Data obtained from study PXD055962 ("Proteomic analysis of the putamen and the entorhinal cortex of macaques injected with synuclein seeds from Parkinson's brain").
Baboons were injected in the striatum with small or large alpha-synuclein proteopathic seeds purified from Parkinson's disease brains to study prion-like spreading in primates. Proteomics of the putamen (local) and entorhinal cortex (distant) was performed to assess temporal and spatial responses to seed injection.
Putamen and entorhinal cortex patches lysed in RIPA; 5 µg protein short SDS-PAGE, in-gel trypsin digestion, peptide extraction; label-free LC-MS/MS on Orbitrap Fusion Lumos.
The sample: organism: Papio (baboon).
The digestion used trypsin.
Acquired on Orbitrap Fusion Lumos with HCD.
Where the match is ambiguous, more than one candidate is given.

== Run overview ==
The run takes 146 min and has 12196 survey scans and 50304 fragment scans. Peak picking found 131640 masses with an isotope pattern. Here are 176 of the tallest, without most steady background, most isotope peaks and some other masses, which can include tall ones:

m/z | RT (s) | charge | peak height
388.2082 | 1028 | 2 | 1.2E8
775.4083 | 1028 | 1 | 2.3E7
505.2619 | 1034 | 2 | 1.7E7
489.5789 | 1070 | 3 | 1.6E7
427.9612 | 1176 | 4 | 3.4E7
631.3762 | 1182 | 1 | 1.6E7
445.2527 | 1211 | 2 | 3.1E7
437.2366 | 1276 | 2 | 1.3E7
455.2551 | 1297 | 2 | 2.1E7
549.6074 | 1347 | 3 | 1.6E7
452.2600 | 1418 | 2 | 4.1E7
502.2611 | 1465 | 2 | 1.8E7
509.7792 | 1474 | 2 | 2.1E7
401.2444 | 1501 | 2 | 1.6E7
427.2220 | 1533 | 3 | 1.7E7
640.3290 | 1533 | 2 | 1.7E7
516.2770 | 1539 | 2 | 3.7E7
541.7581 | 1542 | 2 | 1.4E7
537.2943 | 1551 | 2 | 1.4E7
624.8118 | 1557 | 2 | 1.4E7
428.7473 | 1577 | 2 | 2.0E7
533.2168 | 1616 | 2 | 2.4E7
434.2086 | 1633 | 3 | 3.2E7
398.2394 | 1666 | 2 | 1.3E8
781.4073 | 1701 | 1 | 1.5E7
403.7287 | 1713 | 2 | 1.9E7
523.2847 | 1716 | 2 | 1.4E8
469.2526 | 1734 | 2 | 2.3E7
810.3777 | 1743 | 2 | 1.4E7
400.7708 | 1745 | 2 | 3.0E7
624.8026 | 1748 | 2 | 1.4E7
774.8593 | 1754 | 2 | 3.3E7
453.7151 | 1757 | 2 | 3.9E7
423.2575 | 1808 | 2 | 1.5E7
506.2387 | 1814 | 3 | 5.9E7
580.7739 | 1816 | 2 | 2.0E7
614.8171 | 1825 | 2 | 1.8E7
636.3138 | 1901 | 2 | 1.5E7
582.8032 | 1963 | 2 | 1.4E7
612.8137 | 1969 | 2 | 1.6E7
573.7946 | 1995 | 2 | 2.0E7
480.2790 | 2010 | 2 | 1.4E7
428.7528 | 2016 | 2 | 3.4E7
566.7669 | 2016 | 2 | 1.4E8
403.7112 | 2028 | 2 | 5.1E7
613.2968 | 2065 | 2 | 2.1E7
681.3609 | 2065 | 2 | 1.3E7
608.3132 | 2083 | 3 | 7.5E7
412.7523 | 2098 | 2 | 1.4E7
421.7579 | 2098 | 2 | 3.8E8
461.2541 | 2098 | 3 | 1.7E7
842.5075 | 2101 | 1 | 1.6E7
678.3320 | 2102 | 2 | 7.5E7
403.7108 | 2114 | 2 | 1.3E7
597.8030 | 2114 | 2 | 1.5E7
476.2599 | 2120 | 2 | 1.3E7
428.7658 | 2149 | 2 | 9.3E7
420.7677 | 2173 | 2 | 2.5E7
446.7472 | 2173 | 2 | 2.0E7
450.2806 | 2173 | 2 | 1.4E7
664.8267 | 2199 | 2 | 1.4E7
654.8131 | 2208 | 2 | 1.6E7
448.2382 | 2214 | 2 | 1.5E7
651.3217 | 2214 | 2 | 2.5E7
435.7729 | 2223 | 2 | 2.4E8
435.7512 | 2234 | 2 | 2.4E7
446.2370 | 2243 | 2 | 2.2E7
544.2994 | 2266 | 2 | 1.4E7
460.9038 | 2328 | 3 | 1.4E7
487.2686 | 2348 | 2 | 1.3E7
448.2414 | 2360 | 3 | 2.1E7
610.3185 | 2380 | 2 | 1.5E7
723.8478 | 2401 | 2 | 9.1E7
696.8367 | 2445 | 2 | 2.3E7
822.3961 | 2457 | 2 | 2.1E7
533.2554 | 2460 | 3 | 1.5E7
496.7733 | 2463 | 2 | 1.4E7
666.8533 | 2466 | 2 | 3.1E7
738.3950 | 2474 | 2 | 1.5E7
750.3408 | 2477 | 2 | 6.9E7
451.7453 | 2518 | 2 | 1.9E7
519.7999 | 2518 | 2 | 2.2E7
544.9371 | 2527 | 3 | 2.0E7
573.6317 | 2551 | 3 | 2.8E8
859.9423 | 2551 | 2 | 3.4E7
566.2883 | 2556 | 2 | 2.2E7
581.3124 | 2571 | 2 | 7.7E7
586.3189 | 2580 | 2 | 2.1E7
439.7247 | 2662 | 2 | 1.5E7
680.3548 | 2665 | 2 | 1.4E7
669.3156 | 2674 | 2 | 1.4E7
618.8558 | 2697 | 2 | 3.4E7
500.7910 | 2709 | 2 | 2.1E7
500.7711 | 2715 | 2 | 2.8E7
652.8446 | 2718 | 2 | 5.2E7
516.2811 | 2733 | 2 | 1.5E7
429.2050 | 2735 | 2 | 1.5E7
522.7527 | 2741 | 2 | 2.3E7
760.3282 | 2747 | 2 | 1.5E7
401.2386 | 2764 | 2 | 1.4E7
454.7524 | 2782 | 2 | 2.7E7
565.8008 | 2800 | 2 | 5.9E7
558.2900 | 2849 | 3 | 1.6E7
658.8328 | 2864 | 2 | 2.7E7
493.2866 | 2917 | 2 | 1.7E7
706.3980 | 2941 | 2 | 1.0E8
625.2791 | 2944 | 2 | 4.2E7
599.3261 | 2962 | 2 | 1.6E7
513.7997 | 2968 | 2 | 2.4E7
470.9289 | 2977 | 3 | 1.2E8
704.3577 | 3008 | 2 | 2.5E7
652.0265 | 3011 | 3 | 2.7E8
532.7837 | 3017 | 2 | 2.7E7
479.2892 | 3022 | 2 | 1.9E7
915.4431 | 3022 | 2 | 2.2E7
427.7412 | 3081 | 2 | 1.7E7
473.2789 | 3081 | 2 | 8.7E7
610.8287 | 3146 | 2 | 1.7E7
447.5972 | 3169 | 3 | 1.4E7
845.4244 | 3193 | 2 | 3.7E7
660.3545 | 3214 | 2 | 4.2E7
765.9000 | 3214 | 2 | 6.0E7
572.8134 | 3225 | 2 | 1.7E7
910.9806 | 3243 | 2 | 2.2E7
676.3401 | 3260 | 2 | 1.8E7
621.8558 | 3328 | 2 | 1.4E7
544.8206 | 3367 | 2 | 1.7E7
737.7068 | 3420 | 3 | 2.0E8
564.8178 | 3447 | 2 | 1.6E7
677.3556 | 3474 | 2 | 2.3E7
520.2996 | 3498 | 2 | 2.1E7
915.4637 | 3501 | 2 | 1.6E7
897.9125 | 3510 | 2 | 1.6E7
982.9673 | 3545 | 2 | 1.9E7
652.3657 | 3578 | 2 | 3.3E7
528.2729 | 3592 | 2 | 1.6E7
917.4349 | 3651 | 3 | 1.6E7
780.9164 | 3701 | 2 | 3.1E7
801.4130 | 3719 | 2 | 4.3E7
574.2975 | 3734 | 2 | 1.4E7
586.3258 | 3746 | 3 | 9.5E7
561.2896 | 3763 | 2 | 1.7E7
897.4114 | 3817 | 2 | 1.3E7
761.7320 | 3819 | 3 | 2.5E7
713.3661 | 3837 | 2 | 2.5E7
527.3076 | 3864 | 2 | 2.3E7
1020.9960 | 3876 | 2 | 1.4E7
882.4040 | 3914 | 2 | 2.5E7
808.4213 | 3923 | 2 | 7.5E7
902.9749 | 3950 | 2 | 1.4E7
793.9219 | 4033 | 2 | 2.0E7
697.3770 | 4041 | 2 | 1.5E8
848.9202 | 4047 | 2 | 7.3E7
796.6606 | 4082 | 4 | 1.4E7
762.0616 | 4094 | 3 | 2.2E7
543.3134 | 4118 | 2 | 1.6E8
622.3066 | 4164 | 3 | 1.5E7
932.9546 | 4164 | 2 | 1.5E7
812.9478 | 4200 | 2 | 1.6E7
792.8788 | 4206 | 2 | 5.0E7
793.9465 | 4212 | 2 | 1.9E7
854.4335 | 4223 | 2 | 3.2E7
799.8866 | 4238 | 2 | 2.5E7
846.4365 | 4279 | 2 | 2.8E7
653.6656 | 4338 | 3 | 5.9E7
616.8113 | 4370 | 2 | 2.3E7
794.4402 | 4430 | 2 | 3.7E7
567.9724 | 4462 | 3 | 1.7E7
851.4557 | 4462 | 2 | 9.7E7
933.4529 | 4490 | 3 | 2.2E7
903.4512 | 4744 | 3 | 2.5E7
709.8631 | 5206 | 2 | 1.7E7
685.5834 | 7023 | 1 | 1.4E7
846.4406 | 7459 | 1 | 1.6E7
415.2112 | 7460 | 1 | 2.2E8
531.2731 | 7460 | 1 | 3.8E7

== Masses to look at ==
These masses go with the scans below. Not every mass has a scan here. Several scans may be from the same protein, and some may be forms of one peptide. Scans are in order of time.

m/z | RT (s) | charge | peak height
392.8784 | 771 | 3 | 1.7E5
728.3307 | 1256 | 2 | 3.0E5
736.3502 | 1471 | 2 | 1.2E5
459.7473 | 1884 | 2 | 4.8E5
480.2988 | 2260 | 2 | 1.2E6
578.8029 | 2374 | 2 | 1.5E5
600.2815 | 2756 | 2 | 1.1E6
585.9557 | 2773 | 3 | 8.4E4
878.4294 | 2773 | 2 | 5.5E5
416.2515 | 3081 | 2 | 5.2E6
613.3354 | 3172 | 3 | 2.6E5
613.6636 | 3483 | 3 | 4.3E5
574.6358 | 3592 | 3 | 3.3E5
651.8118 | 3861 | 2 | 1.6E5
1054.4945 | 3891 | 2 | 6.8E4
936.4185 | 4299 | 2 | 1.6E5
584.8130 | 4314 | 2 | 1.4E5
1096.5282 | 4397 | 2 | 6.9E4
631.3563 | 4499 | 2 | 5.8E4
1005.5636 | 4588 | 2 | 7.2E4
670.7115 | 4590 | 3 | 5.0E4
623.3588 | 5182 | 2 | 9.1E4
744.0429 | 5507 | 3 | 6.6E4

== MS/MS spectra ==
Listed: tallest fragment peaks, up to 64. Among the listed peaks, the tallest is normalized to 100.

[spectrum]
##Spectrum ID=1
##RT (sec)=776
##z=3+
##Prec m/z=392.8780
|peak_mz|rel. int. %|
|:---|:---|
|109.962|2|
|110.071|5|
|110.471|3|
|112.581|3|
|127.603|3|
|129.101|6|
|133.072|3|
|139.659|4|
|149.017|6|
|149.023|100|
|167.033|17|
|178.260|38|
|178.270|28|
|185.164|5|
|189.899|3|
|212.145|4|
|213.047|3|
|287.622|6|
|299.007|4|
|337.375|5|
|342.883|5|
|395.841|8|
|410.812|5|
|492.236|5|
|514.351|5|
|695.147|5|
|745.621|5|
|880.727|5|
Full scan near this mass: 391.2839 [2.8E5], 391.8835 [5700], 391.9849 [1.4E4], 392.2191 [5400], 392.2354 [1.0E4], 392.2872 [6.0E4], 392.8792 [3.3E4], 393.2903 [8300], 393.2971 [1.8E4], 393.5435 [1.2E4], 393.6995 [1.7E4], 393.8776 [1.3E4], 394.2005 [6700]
Interpretation: KKEDALSETR
Confidence: 60%
Source protein: Clusterin (CLU, A0A096N1Y1, Papio anubis), if the peptide is right
Peak annotations: b2(2+) at 129.101, y4 at 492.236

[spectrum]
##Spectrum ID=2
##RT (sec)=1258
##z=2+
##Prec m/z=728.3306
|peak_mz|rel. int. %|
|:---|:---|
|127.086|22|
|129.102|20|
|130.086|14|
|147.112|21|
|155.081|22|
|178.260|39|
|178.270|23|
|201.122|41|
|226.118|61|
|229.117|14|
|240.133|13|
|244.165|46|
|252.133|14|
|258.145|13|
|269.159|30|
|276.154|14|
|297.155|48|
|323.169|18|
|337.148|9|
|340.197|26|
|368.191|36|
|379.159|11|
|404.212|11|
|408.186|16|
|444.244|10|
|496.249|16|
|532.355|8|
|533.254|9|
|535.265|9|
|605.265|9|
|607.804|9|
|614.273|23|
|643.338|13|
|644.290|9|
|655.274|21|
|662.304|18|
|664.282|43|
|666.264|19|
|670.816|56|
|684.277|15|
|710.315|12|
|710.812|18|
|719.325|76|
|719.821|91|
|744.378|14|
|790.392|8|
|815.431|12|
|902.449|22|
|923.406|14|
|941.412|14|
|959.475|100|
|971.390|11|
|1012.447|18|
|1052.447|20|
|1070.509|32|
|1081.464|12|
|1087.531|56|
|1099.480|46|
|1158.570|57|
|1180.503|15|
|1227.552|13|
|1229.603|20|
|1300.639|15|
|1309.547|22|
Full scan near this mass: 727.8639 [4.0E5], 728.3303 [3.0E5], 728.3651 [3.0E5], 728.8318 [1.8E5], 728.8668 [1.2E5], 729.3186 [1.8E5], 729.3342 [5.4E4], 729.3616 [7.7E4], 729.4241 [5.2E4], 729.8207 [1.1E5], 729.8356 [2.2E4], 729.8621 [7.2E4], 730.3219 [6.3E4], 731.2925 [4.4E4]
Interpretation: DLQSAEKEEQEK + a sodium ion in place of a proton (+21.982 Da) (site open)
Confidence: 90%
Source protein: Synaptotagmin (SYT1, A0A096MSC6, Papio anubis)
Peak annotations: y1-H2O at 129.102, y1-NH3 at 130.086, y1 at 147.112, a2 at 201.122, b2 at 229.117, y2-H2O at 258.145, y2 at 276.154, y3 at 404.212, y4 at 533.254, y10-H2O(2+) at 605.265, y10(2+) at 614.273, y5-H2O at 644.290, b11(2+) at 655.274, b6 at 666.264, y11(2+) at 670.816, precursor-H2O(2+) at 719.325, precursor-NH3(2+) at 719.821, y6 at 790.392, b8 at 923.406, y7 at 941.412, y8 at 1012.447, b9 at 1052.447, y9-H2O at 1081.464, y9 at 1099.480, b10 at 1180.503, y10 at 1227.552, b11 at 1309.547

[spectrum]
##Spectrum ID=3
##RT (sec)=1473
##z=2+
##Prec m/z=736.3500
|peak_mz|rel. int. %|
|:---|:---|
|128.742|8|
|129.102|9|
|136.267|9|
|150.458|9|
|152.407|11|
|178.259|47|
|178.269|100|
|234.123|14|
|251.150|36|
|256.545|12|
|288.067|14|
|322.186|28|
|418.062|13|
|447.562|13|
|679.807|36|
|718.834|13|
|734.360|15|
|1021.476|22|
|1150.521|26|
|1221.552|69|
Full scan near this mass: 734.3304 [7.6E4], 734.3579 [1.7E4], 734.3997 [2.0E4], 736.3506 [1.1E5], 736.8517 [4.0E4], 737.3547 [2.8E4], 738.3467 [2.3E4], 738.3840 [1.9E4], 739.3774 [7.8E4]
Interpretation: LHAEGTEC(+57.02)LQASR
Confidence: 90%
Source protein: Acylglycerol kinase, mitochondrial (AGK, A0A096NFB7, Papio anubis)
Peak annotations: b2 at 251.150, b3 at 322.186, y12(2+) at 679.807, y6 at 734.360, y9 at 1021.476, y10 at 1150.521, y11 at 1221.552

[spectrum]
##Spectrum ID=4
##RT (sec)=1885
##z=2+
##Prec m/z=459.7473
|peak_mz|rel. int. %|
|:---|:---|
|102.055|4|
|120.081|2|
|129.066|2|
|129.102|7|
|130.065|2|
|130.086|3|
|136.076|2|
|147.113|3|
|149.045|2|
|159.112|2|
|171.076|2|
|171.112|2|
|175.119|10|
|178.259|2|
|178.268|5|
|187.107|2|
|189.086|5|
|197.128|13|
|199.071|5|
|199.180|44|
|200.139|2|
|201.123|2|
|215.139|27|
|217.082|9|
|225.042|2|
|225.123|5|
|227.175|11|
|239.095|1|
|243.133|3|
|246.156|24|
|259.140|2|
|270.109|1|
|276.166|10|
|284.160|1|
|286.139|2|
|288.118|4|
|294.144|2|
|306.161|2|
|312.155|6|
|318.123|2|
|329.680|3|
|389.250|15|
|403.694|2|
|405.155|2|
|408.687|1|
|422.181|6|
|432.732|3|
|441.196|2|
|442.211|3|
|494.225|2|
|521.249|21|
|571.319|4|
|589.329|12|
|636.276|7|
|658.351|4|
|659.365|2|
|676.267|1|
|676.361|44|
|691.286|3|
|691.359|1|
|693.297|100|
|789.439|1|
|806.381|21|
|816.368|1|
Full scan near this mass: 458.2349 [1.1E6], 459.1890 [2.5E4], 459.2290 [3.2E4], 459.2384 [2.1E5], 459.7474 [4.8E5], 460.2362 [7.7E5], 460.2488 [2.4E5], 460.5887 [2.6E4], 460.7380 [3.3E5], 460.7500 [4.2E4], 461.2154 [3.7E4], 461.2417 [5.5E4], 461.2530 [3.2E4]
Interpretation: ELSEALTR
Confidence: 99%
Source protein: Glycine--tRNA ligase (GARS1, A0A096NXT2, Papio anubis)
Peak annotations: a1 at 102.055, y1 at 175.119, a2 at 215.139, b2-H2O at 225.123, b2 at 243.133, y2-NH3 at 259.140, internal-SEA-H2O at 270.109, y2 at 276.166, internal-SEA at 288.118, b3-H2O at 312.155, y6-H2O(2+) at 329.680, y3 at 389.250, b4-H2O at 441.196, y5-H2O at 571.319, y5 at 589.329, y6-H2O at 658.351, y6 at 676.361, y7 at 789.439

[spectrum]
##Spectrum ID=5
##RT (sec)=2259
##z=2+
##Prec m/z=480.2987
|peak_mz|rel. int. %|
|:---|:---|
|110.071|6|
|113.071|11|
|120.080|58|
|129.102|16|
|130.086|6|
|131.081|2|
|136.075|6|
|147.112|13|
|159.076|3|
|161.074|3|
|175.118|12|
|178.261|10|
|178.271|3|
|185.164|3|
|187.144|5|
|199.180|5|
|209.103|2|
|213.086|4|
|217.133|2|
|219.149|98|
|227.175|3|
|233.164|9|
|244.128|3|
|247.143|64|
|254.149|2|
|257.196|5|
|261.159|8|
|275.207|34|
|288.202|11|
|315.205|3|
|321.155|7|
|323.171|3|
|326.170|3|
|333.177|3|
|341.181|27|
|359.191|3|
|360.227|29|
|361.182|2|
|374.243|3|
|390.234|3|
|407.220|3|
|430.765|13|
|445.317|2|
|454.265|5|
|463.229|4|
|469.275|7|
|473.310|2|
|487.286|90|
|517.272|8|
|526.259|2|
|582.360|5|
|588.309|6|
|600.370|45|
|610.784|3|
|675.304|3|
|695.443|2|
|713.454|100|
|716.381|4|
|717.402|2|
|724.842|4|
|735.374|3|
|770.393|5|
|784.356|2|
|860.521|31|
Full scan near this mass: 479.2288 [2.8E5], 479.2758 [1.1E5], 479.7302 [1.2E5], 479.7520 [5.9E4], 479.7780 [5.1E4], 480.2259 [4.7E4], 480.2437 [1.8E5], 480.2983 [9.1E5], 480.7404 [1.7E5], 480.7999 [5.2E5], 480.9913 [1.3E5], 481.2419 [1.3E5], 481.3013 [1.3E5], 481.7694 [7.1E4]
Interpretation: VFLLPDKK
Confidence: 99%
Source protein: Synaptotagmin (SYT1, A0A096MSC6, Papio anubis)
Peak annotations: Imm-F at 120.080, y1-H2O at 129.102, y1-NH3 at 130.086, y1 at 147.112, internal-LL-CO at 199.180, internal-PD at 213.086, a2 at 219.149, internal-LL at 227.175, internal-FL-CO at 233.164, internal-DK at 244.128, b2 at 247.143, y2-H2O at 257.196, internal-FL at 261.159, y2 at 275.207, internal-LPD at 326.170, internal-PDK at 341.181, b3 at 360.227, internal-FLL at 374.243, y3 at 390.234, y7(2+) at 430.765, a4 at 445.317, internal-LPDK at 454.265, y4-H2O at 469.275, b4 at 473.310, y4 at 487.286, y5-H2O at 582.360, y5 at 600.370, y6-H2O at 695.443, y6 at 713.454, y7 at 860.521

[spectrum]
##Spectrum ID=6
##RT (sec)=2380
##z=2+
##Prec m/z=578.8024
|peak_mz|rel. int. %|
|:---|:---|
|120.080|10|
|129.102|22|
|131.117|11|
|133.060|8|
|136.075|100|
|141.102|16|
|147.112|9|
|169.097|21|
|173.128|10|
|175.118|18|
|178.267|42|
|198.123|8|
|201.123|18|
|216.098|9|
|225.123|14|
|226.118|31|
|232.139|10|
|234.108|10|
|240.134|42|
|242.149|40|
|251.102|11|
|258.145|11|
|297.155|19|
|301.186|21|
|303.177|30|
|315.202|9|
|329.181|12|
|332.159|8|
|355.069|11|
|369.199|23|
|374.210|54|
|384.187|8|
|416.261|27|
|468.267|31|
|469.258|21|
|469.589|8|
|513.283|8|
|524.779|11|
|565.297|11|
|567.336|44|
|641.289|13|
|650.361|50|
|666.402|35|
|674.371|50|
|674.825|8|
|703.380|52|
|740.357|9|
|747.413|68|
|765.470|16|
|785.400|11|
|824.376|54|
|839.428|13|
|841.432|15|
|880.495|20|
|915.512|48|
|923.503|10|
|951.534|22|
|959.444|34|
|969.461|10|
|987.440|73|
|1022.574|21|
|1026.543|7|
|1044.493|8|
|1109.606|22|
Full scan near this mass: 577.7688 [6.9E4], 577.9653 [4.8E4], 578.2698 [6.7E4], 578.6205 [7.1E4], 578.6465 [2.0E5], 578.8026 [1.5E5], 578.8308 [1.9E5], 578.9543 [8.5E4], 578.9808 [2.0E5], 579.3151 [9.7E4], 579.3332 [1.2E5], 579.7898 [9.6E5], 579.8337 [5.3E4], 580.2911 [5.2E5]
Interpretation: no confident match

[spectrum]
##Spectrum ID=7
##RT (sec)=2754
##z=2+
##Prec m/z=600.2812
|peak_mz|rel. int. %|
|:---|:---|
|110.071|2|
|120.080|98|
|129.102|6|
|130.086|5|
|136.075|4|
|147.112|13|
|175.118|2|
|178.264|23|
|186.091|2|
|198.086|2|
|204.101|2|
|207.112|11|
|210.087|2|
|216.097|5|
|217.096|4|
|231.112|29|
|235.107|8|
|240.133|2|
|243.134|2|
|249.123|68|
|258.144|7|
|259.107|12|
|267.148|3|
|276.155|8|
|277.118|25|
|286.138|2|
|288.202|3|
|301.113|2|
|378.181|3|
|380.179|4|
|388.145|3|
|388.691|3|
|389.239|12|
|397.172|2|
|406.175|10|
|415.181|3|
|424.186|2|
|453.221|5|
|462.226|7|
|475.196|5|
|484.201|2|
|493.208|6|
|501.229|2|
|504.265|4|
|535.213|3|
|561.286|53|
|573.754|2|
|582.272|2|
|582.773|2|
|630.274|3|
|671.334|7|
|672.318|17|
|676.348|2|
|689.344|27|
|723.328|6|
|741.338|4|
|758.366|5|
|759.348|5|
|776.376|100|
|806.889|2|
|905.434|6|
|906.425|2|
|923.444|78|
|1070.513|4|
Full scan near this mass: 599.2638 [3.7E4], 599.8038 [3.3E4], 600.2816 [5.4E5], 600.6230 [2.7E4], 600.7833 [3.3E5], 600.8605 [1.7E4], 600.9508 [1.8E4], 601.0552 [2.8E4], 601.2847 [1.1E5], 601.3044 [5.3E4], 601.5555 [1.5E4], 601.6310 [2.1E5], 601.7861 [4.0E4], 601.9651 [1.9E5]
Interpretation: EFFSQGDLEK
Confidence: 99%
Source protein: Phosphodiesterase (PDE2A, A0A2I3MVC2, Papio anubis)
Peak annotations: Imm-F at 120.080, y1-H2O at 129.102, y1-NH3 at 130.086, y1 at 147.112, internal-SQ-H2O at 198.086, internal-FS-CO at 207.112, internal-SQ at 216.097, internal-FS-H2O at 217.096, internal-FS at 235.107, internal-LE at 243.134, a2 at 249.123, y2-H2O at 258.144, b2-H2O at 259.107, y2 at 276.155, b2 at 277.118, internal-GDL at 286.138, internal-QGD at 301.113, y7-NH3(2+) at 380.179, internal-SQGD at 388.145, y7(2+) at 388.691, y3 at 389.239, b3-H2O at 406.175, internal-GDLE at 415.181, b3 at 424.186, y8-H2O(2+) at 453.221, y8(2+) at 462.226, b4-H2O at 493.208, y4 at 504.265, y5 at 561.286, y6-H2O at 671.334, y6-NH3 at 672.318, y6 at 689.344, y7-H2O at 758.366, y7-NH3 at 759.348, y7 at 776.376, y8-H2O at 905.434, y8-NH3 at 906.425, y8 at 923.444, y9 at 1070.513

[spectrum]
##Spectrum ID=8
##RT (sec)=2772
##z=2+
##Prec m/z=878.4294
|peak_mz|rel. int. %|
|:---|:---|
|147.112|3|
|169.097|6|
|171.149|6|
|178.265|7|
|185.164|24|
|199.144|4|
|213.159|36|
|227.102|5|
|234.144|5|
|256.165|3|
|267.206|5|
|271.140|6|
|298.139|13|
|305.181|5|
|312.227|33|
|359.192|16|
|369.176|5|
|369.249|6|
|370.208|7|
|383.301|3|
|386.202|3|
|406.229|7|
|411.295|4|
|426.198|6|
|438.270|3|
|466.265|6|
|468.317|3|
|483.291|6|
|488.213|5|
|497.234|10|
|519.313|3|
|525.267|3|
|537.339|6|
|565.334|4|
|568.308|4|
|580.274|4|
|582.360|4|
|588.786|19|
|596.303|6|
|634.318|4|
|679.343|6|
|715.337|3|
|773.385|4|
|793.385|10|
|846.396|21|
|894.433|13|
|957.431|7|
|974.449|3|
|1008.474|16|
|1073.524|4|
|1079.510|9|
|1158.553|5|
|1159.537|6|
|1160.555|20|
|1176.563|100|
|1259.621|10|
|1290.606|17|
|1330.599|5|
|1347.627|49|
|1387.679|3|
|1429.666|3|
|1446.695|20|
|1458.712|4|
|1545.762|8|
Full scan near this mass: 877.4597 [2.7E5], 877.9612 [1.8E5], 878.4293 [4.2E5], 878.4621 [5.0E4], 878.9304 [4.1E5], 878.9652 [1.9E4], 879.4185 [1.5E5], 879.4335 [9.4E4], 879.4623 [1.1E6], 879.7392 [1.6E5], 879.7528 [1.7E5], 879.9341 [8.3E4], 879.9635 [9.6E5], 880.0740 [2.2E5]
Interpretation: APEAQVSVQPDFQPDK
Confidence: 99%
Source protein: Prostaglandin-H2 D-isomerase (PTGDS, A0A096NRQ3, Papio anubis)
Peak annotations: y1 at 147.112, b2 at 169.097, b3 at 298.139, y3 at 359.192, b4 at 369.176, internal-AQVS at 386.202, internal-PEAQ at 426.198, internal-QPDF at 488.213, b5 at 497.234, internal-PEAQV at 525.267, a6 at 568.308, b6 at 596.303, y5 at 634.318, y7 at 846.396, y8-NH3 at 957.431, y8 at 974.449, y9 at 1073.524, y10 at 1160.555, y11 at 1259.621, y12 at 1387.679, y13 at 1458.712

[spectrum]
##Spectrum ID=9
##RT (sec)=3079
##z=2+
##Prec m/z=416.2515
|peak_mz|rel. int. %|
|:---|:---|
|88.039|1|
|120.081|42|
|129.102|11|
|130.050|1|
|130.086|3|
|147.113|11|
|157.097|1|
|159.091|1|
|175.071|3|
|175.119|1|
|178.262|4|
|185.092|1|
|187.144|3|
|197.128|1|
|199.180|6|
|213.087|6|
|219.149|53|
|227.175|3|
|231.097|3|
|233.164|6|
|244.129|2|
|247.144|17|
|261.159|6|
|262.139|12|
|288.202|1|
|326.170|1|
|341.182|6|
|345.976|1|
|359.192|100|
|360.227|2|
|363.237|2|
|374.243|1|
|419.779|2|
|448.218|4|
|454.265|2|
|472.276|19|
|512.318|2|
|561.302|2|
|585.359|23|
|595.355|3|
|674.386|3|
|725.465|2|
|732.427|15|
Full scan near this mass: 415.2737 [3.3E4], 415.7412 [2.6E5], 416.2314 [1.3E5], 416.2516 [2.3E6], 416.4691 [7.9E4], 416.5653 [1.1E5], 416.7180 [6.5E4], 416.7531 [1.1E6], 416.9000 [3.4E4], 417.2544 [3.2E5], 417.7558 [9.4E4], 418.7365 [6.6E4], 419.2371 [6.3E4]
Relative to scan 5, this peptide measures about 128.09 Da lighter. The peaks in common include scan 5's b2, b3 and y1. Shifted by that mass: that scan's y3 to 262.139 (y2 here), y4 to 359.192 (y3 here), y5 to 472.276 (y4 here), y6 to 585.359 (y5 here), y7 to 732.427 (y6 here).
Interpretation: VFLLPDK
Confidence: 99%
Source protein: Synaptotagmin (SYT1, A0A096MSC6, Papio anubis)
Peak annotations: Imm-D at 88.039, Imm-F at 120.081, y1-H2O at 129.102, y1-NH3 at 130.086, y1 at 147.113, internal-PD-CO at 185.092, internal-LL-CO at 199.180, internal-PD at 213.087, a2 at 219.149, internal-LL at 227.175, internal-FL-CO at 233.164, y2-H2O at 244.129, b2 at 247.144, internal-FL at 261.159, y2 at 262.139, internal-LPD at 326.170, y3-H2O at 341.182, y3 at 359.192, b3 at 360.227, internal-FLL at 374.243, y4-H2O at 454.265, y4 at 472.276, y5 at 585.359, y6 at 732.427

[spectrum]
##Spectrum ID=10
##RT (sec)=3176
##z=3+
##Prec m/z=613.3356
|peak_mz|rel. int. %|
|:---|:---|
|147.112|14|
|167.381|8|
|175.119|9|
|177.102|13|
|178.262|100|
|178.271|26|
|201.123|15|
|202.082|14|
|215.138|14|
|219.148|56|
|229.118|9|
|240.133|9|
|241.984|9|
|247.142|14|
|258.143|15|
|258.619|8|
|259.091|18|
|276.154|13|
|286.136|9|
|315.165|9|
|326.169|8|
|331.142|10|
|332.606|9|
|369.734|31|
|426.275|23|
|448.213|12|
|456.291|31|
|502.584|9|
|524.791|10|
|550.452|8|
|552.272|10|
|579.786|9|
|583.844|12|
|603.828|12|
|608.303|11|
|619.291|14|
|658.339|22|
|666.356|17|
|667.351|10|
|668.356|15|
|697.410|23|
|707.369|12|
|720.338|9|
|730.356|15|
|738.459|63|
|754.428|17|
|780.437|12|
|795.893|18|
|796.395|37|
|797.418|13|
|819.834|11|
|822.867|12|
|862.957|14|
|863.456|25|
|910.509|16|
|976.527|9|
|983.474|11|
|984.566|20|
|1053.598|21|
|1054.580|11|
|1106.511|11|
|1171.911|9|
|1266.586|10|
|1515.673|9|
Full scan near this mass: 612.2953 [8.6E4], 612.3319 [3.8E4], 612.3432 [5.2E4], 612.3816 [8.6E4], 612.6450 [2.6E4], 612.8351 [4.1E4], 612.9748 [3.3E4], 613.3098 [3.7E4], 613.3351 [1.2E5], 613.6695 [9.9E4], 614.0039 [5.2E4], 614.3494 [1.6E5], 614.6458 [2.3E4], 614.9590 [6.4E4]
Interpretation: LGC(+57.02)NGLGLSDLPGKPLAR
Confidence: 99%
Source protein: Phosphodiesterase (PDE2A, A0A2I3MVC2, Papio anubis)
Peak annotations: y1 at 175.119, internal-GLS-H2O at 240.133, internal-GLS at 258.143, internal-DLP at 326.169, b3 at 331.142, y7(2+) at 369.734, y8(2+) at 426.275, y4 at 456.291, y11(2+) at 583.844, y14(2+) at 697.410, y7 at 738.459, y15(2+) at 754.428, y17(2+) at 862.957, y17(2+) isotope at 863.456, y10 at 1053.598

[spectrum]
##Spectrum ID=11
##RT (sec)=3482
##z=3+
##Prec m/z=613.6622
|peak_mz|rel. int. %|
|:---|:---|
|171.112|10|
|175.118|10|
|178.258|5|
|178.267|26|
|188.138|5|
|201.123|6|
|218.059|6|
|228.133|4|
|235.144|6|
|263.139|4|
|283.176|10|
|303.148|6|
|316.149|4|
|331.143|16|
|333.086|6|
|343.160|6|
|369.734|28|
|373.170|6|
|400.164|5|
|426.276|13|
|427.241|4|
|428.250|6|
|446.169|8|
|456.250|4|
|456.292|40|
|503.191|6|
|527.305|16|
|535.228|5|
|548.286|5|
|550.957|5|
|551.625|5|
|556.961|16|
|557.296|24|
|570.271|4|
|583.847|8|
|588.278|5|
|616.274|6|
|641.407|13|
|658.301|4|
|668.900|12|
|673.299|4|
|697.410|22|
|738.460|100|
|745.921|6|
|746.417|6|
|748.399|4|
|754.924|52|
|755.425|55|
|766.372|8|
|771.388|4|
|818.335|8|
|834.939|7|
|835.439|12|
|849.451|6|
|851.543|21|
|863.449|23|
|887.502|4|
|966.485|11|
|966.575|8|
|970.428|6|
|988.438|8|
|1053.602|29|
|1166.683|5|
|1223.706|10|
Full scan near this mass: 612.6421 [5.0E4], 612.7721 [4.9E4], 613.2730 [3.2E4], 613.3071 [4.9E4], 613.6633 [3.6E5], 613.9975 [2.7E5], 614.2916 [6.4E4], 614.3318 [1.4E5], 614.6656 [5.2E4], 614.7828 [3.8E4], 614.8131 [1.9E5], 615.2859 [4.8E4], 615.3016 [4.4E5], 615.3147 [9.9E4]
Relative to scan 10, this peptide measures about 0.98 Da heavier. Recurring here: scan 10's y1, y4, y7, y7(2+), y8(2+), y10, y11(2+) and y14(2+). Moved by the same mass, divided by the ion's charge: that scan's y15(2+) to 754.924, y17(2+) to 863.449.
Interpretation: LGC(+57.02)N(+0.98)GLGLSDLPGKPLAR
Confidence: 99%
Source protein: Phosphodiesterase (PDE2A, A0A2I3MVC2, Papio anubis)
Peak annotations: b2 at 171.112, y1 at 175.118, internal-LS at 201.123, internal-GC(+57.02) at 218.059, internal-GLG at 228.133, internal-PGK at 283.176, a3 at 303.148, internal-LSD at 316.149, b3 at 331.143, internal-GC(+57.02)N(+0.98) at 333.086, internal-N(+0.98)GLG at 343.160, y7(2+) at 369.734, internal-GLSD at 373.170, y8(2+) at 426.276, b4 at 446.169, y4 at 456.292, b5 at 503.191, y10(2+) at 527.305, y16(3+) at 556.961, y16(3+) isotope at 557.296, y11(2+) at 583.847, a6 at 588.278, b6 at 616.274, y6 at 641.407, y13(2+) at 668.900, b7 at 673.299, y14(2+) at 697.410, y7 at 738.460, y15-H2O(2+) at 745.921, y15-NH3(2+) at 746.417, y15(2+) at 754.924, y15(2+) isotope at 755.425, y16(2+) at 834.939, y16(2+) isotope at 835.439, y8 at 851.543, y17(2+) at 863.449, y9 at 966.575, b10-H2O at 970.428, b10 at 988.438, y10 at 1053.602, y11 at 1166.683, y12 at 1223.706

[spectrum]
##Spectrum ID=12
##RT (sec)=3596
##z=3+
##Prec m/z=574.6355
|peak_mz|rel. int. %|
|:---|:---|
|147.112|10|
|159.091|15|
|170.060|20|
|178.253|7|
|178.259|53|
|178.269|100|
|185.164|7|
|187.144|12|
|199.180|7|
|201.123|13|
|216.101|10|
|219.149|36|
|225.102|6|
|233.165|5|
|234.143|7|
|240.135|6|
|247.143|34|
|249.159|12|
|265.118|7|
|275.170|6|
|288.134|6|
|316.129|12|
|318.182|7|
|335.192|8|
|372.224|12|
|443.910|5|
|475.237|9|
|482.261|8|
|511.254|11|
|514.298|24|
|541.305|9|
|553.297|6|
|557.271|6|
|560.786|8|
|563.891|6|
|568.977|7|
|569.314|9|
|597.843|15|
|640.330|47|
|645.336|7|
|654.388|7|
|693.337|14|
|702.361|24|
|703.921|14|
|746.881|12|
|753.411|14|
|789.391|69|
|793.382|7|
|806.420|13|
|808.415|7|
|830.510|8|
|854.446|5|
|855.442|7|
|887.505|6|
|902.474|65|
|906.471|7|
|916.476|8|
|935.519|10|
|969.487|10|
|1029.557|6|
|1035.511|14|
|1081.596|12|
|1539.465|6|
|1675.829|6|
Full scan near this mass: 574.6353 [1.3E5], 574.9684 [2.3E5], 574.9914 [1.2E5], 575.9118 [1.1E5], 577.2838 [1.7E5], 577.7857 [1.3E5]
Interpretation: (+57.02)-YNMKVLYLSAFTSK
Confidence: 50%
Alternative assignments: YNMK(+57.02)VLYLSAFTSK (20%)
These differ only in where the modification sits.
Source protein: Thy-1 membrane glycoprotein (THY1, A0A096N7S0, Papio anubis), if the peptide is right
Peak annotations under the best match: y1 at 147.112, y2 at 234.143, y3 at 335.192, y4 at 482.261, y5 at 553.297, y6 at 640.330, b5 at 693.337, y7 at 753.411, b6-NH3 at 789.391, b6 at 806.420, y8 at 916.476, b7 at 969.487, y9 at 1029.557

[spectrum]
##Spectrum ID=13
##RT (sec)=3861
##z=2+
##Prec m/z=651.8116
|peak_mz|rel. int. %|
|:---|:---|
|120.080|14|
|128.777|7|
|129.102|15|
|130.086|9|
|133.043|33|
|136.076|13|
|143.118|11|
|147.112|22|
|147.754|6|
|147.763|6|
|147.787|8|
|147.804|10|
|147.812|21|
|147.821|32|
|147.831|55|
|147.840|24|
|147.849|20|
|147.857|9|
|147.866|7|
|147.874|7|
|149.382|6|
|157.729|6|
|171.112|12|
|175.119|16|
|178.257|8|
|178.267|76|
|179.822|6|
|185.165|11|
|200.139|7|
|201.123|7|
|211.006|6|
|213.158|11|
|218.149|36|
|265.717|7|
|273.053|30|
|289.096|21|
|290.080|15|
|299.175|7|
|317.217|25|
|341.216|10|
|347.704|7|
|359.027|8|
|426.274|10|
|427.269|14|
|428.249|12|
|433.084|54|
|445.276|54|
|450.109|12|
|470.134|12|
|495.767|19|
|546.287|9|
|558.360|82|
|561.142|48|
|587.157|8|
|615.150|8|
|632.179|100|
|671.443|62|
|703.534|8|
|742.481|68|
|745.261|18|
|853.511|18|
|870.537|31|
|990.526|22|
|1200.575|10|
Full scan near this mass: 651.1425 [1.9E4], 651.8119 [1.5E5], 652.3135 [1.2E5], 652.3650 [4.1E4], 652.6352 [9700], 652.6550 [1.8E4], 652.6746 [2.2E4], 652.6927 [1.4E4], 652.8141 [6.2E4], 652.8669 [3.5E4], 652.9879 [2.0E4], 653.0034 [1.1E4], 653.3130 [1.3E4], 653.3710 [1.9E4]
Interpretation: C(+39.99)EC(+57.02)QALLQVAK
Confidence: 75%
Source protein: Phosphodiesterase (PDE2A, A0A2I3MVC2, Papio anubis), if the peptide is right
Peak annotations: y1-H2O at 129.102, y1-NH3 at 130.086, Imm-C(cam) at 133.043, internal-VA-CO at 143.118, y1 at 147.112, internal-VA at 171.112, y2-H2O at 200.139, y2-NH3 at 201.123, y2 at 218.149, b2 at 273.053, internal-C(+57.02)Q at 289.096, internal-EC(+57.02) at 290.080, y3 at 317.217, internal-LQV at 341.216, internal-QALL at 426.274, y4-H2O at 427.269, y4-NH3 at 428.249, b3 at 433.084, y4 at 445.276, y5 at 558.360, b4 at 561.142, b5-NH3 at 615.150, b5 at 632.179, y6 at 671.443, y7 at 742.481, b6 at 745.261, y8-NH3 at 853.511, y8 at 870.537

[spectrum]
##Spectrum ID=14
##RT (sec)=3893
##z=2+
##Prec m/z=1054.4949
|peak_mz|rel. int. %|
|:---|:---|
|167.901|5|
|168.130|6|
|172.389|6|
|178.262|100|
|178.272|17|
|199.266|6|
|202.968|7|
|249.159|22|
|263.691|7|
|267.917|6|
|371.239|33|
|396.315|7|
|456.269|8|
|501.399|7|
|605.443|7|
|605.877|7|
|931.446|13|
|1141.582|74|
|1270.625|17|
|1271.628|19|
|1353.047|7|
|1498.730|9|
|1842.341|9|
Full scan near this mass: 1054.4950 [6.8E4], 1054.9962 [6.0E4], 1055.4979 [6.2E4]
Interpretation: YIDSMDLEPITSQEDPVR
Confidence: 90%
Source protein: CTP synthase (CTPS1, A0A096MT53, Papio anubis)
Peak annotations: a2 at 249.159, y3 at 371.239, y8 at 931.446, y10 at 1141.582, y11 at 1270.625, y11 isotope at 1271.628, y13 at 1498.730

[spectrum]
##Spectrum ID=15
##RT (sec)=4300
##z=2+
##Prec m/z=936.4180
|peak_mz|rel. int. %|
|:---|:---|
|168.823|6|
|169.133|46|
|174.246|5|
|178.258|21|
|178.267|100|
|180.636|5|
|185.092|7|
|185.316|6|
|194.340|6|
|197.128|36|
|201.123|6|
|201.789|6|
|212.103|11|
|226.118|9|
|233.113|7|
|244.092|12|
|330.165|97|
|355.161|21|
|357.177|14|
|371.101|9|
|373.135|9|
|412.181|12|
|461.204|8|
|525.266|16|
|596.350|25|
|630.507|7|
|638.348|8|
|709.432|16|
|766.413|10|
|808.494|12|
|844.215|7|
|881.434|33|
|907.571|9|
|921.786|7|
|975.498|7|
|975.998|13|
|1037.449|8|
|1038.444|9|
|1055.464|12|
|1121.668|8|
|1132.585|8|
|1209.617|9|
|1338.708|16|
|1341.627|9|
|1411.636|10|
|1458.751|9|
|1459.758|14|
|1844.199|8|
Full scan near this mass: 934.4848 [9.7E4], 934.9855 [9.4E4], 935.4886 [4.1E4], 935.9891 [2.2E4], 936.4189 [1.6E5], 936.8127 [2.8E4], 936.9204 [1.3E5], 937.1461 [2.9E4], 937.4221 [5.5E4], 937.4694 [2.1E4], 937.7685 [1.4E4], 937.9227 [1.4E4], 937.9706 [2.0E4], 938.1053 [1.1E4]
Interpretation: NEEGTPQEGILQDMPVD
Confidence: 90%
Source protein: Alpha-synuclein (A0A2I3N0Z9, Papio anubis)
Peak annotations: y2 at 233.113, b2 at 244.092, y3 at 330.165, internal-PQE at 355.161, internal-LQD at 357.177, b3 at 373.135, internal-PQEG at 412.181, y4 at 461.204, internal-PQEGI at 525.266, internal-PQEGIL at 638.348, b10-H2O at 1037.449, b10-NH3 at 1038.444, b10 at 1055.464, y12 at 1341.627, b13 at 1411.636

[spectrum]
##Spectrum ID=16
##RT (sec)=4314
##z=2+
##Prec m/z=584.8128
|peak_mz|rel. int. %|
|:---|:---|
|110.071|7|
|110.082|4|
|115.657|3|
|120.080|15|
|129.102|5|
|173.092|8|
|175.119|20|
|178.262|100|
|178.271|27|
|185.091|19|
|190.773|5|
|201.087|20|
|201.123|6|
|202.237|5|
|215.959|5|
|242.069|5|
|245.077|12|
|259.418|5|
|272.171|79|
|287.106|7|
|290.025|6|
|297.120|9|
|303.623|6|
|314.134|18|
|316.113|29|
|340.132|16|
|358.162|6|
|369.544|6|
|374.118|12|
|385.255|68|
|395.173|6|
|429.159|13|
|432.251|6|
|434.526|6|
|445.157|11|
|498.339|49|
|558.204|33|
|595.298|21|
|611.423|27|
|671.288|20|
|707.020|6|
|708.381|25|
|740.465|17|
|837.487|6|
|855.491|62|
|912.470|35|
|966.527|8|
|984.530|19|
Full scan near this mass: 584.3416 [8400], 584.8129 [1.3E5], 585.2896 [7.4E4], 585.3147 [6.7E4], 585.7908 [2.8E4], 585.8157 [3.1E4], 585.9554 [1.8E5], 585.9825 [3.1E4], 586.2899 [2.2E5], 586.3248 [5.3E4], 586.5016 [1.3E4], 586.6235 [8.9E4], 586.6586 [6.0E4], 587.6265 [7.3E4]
Interpretation: (+42.01)-AAEDELLLPR
Confidence: 99%
Source protein: Immunoglobulin binding protein 1 (A0A096MT76, Papio anubis)
Peak annotations: internal-AE-CO at 173.092, y1 at 175.119, b2 at 185.091, internal-AE at 201.087, internal-ED at 245.077, y2 at 272.171, b3 at 314.134, internal-AED at 316.113, internal-DEL at 358.162, internal-EDE at 374.118, y3 at 385.255, b4 at 429.159, internal-AEDE at 445.157, y4 at 498.339, b5 at 558.204, y5 at 611.423, b6 at 671.288, y6 at 740.465, y7-H2O at 837.487, y7 at 855.491, y8-H2O at 966.527, y8 at 984.530

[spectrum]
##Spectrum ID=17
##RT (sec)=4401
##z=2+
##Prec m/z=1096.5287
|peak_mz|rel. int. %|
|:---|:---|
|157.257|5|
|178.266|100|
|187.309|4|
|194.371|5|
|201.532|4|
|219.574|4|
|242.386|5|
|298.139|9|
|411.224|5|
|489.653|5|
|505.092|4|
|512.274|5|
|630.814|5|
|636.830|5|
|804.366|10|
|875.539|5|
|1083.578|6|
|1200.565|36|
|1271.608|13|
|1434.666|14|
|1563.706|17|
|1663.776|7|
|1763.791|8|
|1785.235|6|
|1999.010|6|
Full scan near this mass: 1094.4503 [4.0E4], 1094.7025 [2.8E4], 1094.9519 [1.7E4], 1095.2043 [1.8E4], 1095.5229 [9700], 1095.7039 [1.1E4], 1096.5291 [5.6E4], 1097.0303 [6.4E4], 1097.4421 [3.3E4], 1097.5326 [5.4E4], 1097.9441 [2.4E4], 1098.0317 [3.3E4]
Interpretation: DVTLTVEYAPALDSVGC(+57.02)PER
Confidence: 90%
Source protein: Intercellular adhesion molecule 5 (ICAM5, A0A0A0MUU6, Papio anubis)
Peak annotations: b3-H2O at 298.139, b4-H2O at 411.224, b5-H2O at 512.274, y7 at 804.366, y11 at 1200.565, y12 at 1271.608, y13 at 1434.666, y14 at 1563.706

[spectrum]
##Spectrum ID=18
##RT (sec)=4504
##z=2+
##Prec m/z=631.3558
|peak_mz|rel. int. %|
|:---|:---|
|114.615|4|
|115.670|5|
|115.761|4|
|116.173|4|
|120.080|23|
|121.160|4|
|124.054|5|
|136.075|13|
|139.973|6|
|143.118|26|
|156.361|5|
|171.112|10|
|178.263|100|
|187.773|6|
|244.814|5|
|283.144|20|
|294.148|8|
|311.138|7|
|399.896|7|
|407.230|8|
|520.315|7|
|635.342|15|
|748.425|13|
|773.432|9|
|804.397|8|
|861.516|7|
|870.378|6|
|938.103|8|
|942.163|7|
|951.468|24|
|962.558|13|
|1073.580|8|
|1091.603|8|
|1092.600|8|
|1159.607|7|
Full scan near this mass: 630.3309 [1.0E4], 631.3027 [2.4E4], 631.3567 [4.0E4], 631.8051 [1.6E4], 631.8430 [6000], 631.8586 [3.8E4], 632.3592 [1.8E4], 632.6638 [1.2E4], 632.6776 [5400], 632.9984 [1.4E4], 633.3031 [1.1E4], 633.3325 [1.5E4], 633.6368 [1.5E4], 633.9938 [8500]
Interpretation: AVETLLDLIM(+15.99)K
Confidence: 99%
Source protein: small monomeric GTPase (RAB27B, A0A8I5NXH5, Papio anubis)
Peak annotations: a2 at 143.118, b2 at 171.112, y2 at 294.148, y3 at 407.230, y4 at 520.315, y5 at 635.342, y6 at 748.425, y7 at 861.516, y8 at 962.558, y9-H2O at 1073.580, y9 at 1091.603, y9 isotope at 1092.600

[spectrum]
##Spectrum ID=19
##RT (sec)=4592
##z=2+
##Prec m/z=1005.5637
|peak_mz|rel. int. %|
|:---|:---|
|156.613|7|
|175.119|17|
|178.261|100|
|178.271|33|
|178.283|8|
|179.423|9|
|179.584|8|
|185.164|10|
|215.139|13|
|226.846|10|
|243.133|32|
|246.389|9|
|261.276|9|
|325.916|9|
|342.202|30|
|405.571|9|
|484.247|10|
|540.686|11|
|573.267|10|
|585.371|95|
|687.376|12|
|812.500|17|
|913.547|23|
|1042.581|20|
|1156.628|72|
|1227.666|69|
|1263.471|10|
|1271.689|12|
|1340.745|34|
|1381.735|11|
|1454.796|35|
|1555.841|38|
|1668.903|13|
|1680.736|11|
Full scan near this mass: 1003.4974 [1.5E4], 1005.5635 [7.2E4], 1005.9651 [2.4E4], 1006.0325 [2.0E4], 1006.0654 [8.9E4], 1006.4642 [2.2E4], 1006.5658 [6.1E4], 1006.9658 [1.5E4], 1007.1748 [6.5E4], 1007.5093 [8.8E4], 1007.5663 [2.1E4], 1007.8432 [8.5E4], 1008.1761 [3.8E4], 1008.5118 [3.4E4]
Interpretation: LEVLTNLANETNIPTVLR
Confidence: 99%
Source protein: AP-3 complex subunit beta (AP3B2, A0A2I3N6W2, Papio anubis)
Peak annotations: y1 at 175.119, a2 at 215.139, b2 at 243.133, b3 at 342.202, y5 at 585.371, y7 at 812.500, y8 at 913.547, y9 at 1042.581, y10 at 1156.628, y11 at 1227.666, y12 at 1340.745, y13 at 1454.796, y14 at 1555.841

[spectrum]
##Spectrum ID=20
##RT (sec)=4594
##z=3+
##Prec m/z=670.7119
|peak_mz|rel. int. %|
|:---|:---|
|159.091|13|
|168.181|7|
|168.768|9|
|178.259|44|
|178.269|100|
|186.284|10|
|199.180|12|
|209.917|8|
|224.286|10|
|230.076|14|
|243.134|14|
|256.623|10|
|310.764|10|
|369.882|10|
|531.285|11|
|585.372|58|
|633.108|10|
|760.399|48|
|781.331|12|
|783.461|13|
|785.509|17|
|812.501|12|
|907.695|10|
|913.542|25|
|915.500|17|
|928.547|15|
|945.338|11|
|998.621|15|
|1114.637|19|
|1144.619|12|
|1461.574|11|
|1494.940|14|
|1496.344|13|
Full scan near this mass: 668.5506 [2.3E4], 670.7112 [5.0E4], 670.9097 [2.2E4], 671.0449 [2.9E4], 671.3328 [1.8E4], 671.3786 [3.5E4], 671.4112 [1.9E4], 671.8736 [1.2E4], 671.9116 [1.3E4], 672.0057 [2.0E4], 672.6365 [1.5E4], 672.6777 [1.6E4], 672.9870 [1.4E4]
The same neutral mass as scan 19, in a different charge state and at about the same time. Recurring here: scan 19's b2, y5, y7 and y8.
Interpretation: LEVLTNLANETNIPTVLR
Confidence: 90%
Source protein: AP-3 complex subunit beta (AP3B2, A0A2I3N6W2, Papio anubis)
Peak annotations: b2 at 243.134, y5 at 585.372, b7 at 783.461, y7 at 812.501, y8 at 913.542

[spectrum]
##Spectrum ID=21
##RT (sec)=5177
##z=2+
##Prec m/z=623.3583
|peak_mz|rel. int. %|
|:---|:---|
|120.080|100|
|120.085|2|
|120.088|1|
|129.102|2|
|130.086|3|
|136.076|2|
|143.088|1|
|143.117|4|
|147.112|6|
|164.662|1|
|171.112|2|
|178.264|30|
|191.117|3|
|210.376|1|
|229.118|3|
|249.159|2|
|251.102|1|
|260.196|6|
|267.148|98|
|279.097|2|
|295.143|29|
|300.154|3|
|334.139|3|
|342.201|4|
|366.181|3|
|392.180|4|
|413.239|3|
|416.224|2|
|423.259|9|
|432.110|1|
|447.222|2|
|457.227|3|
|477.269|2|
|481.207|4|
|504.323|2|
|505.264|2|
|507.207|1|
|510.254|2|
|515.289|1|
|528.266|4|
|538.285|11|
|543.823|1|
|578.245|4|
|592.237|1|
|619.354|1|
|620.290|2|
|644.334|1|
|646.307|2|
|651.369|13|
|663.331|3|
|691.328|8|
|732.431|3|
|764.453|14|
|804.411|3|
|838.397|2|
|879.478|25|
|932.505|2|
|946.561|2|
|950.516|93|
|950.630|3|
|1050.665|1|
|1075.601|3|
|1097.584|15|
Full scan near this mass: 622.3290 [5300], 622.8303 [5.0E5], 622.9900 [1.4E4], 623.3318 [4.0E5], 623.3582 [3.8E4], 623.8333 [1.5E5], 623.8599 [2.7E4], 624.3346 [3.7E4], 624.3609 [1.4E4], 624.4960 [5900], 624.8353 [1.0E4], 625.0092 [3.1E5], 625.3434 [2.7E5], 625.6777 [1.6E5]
Against scan 18, this peptide measures about 16.00 Da lighter. Recurring here: scan 18's b2. Moved by the same mass: that scan's y4 to 504.323, y6 to 732.431, y8 to 946.561, y9 to 1075.601.
Interpretation: AVETLLDLIMK
Confidence: 90%
Source protein: small monomeric GTPase (RAB27B, A0A8I5NXH5, Papio anubis)
Peak annotations: y1-H2O at 129.102, y1-NH3 at 130.086, a2 at 143.117, y1 at 147.112, b2 at 171.112, b3 at 300.154, y7(2+) at 423.259, y4 at 504.323, y6 at 732.431, y8 at 946.561, y9 at 1075.601
Apparently also in the isolation window: FFADLLDYIK/2 at m/z 622.83, with y2 at 260.196, b2 at 295.143, b3 at 366.181, b4 at 481.207, y4 at 538.285, y5 at 651.369, y6 at 764.453, y7 at 879.478, y8 at 950.516, y9 at 1097.584

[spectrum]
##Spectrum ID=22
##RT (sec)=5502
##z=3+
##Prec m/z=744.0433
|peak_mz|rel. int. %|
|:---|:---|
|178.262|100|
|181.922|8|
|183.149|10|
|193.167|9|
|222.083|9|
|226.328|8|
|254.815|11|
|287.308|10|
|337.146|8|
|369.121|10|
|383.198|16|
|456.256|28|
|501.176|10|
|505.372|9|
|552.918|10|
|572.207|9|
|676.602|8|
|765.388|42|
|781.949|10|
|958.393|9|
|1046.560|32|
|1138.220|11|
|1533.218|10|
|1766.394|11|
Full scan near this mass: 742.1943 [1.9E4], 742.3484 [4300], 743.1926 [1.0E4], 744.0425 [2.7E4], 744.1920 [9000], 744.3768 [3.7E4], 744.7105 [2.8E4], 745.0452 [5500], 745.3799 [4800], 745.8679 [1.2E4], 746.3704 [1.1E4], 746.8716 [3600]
Interpretation: C(+39.99)VGSGGATEGVLLPLAPPDPSPR
Confidence: 35%
Source protein: Intercellular adhesion molecule 5 (ICAM5, A0A0A0MUU6, Papio anubis), if the peptide is right
Peak annotations: b4-H2O at 369.121, y7(2+) at 383.198, y4 at 456.256, b6 at 501.176, b7 at 572.207, y7 at 765.388, b11 at 958.393, y10 at 1046.560

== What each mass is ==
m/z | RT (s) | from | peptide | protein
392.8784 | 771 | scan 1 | KKEDALSETR (uncertain) | CLU, if the peptide is right
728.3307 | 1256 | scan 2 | DLQSAEKEEQEK and a sodium ion in place of a proton (+21.982 Da), position not fixed by the fragments | SYT1
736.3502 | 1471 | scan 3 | LHAEGTEC(+57.02)LQASR | AGK
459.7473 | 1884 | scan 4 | ELSEALTR | GARS1
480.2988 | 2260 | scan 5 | VFLLPDKK | SYT1
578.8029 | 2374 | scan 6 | unknown | -
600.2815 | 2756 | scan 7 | EFFSQGDLEK | PDE2A
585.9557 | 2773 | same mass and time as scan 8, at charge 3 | APEAQVSVQPDFQPDK | PTGDS
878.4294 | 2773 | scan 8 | APEAQVSVQPDFQPDK | PTGDS
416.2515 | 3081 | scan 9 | VFLLPDK | SYT1
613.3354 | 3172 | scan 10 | LGC(+57.02)NGLGLSDLPGKPLAR | PDE2A
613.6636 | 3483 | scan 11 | LGC(+57.02)N(+0.98)GLGLSDLPGKPLAR | PDE2A
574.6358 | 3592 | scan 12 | (+57.02)-YNMKVLYLSAFTSK (only a guess) | THY1, if the peptide is right
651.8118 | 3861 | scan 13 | C(+39.99)EC(+57.02)QALLQVAK (uncertain) | PDE2A, if the peptide is right
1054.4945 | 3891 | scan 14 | YIDSMDLEPITSQEDPVR | CTPS1
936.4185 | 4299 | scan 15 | NEEGTPQEGILQDMPVD | Alpha-synuclein (A0A2I3N0Z9)
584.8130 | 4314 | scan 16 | (+42.01)-AAEDELLLPR | Immunoglobulin binding protein 1 (A0A096MT76)
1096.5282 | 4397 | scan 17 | DVTLTVEYAPALDSVGC(+57.02)PER | ICAM5
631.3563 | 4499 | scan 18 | AVETLLDLIM(+15.99)K | RAB27B
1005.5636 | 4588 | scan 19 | LEVLTNLANETNIPTVLR | AP3B2
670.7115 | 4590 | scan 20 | LEVLTNLANETNIPTVLR | AP3B2
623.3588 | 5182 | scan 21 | AVETLLDLIMK | RAB27B
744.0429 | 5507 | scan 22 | C(+39.99)VGSGGATEGVLLPLAPPDPSPR (only a guess) | ICAM5, if the peptide is right

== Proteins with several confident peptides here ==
- Scans 2, 5 and 9: 3 peptides of Synaptotagmin (SYT1, A0A096MSC6, Papio anubis). These scans cover residues 267-274 and 345-356 of its 505 residues.
- Scans 7, 10 and 11: 2 peptides of Phosphodiesterase (PDE2A, A0A2I3MVC2, Papio anubis). These scans cover residues 118-135 and 830-839 of its 942 residues. Scan 13 may belong here too.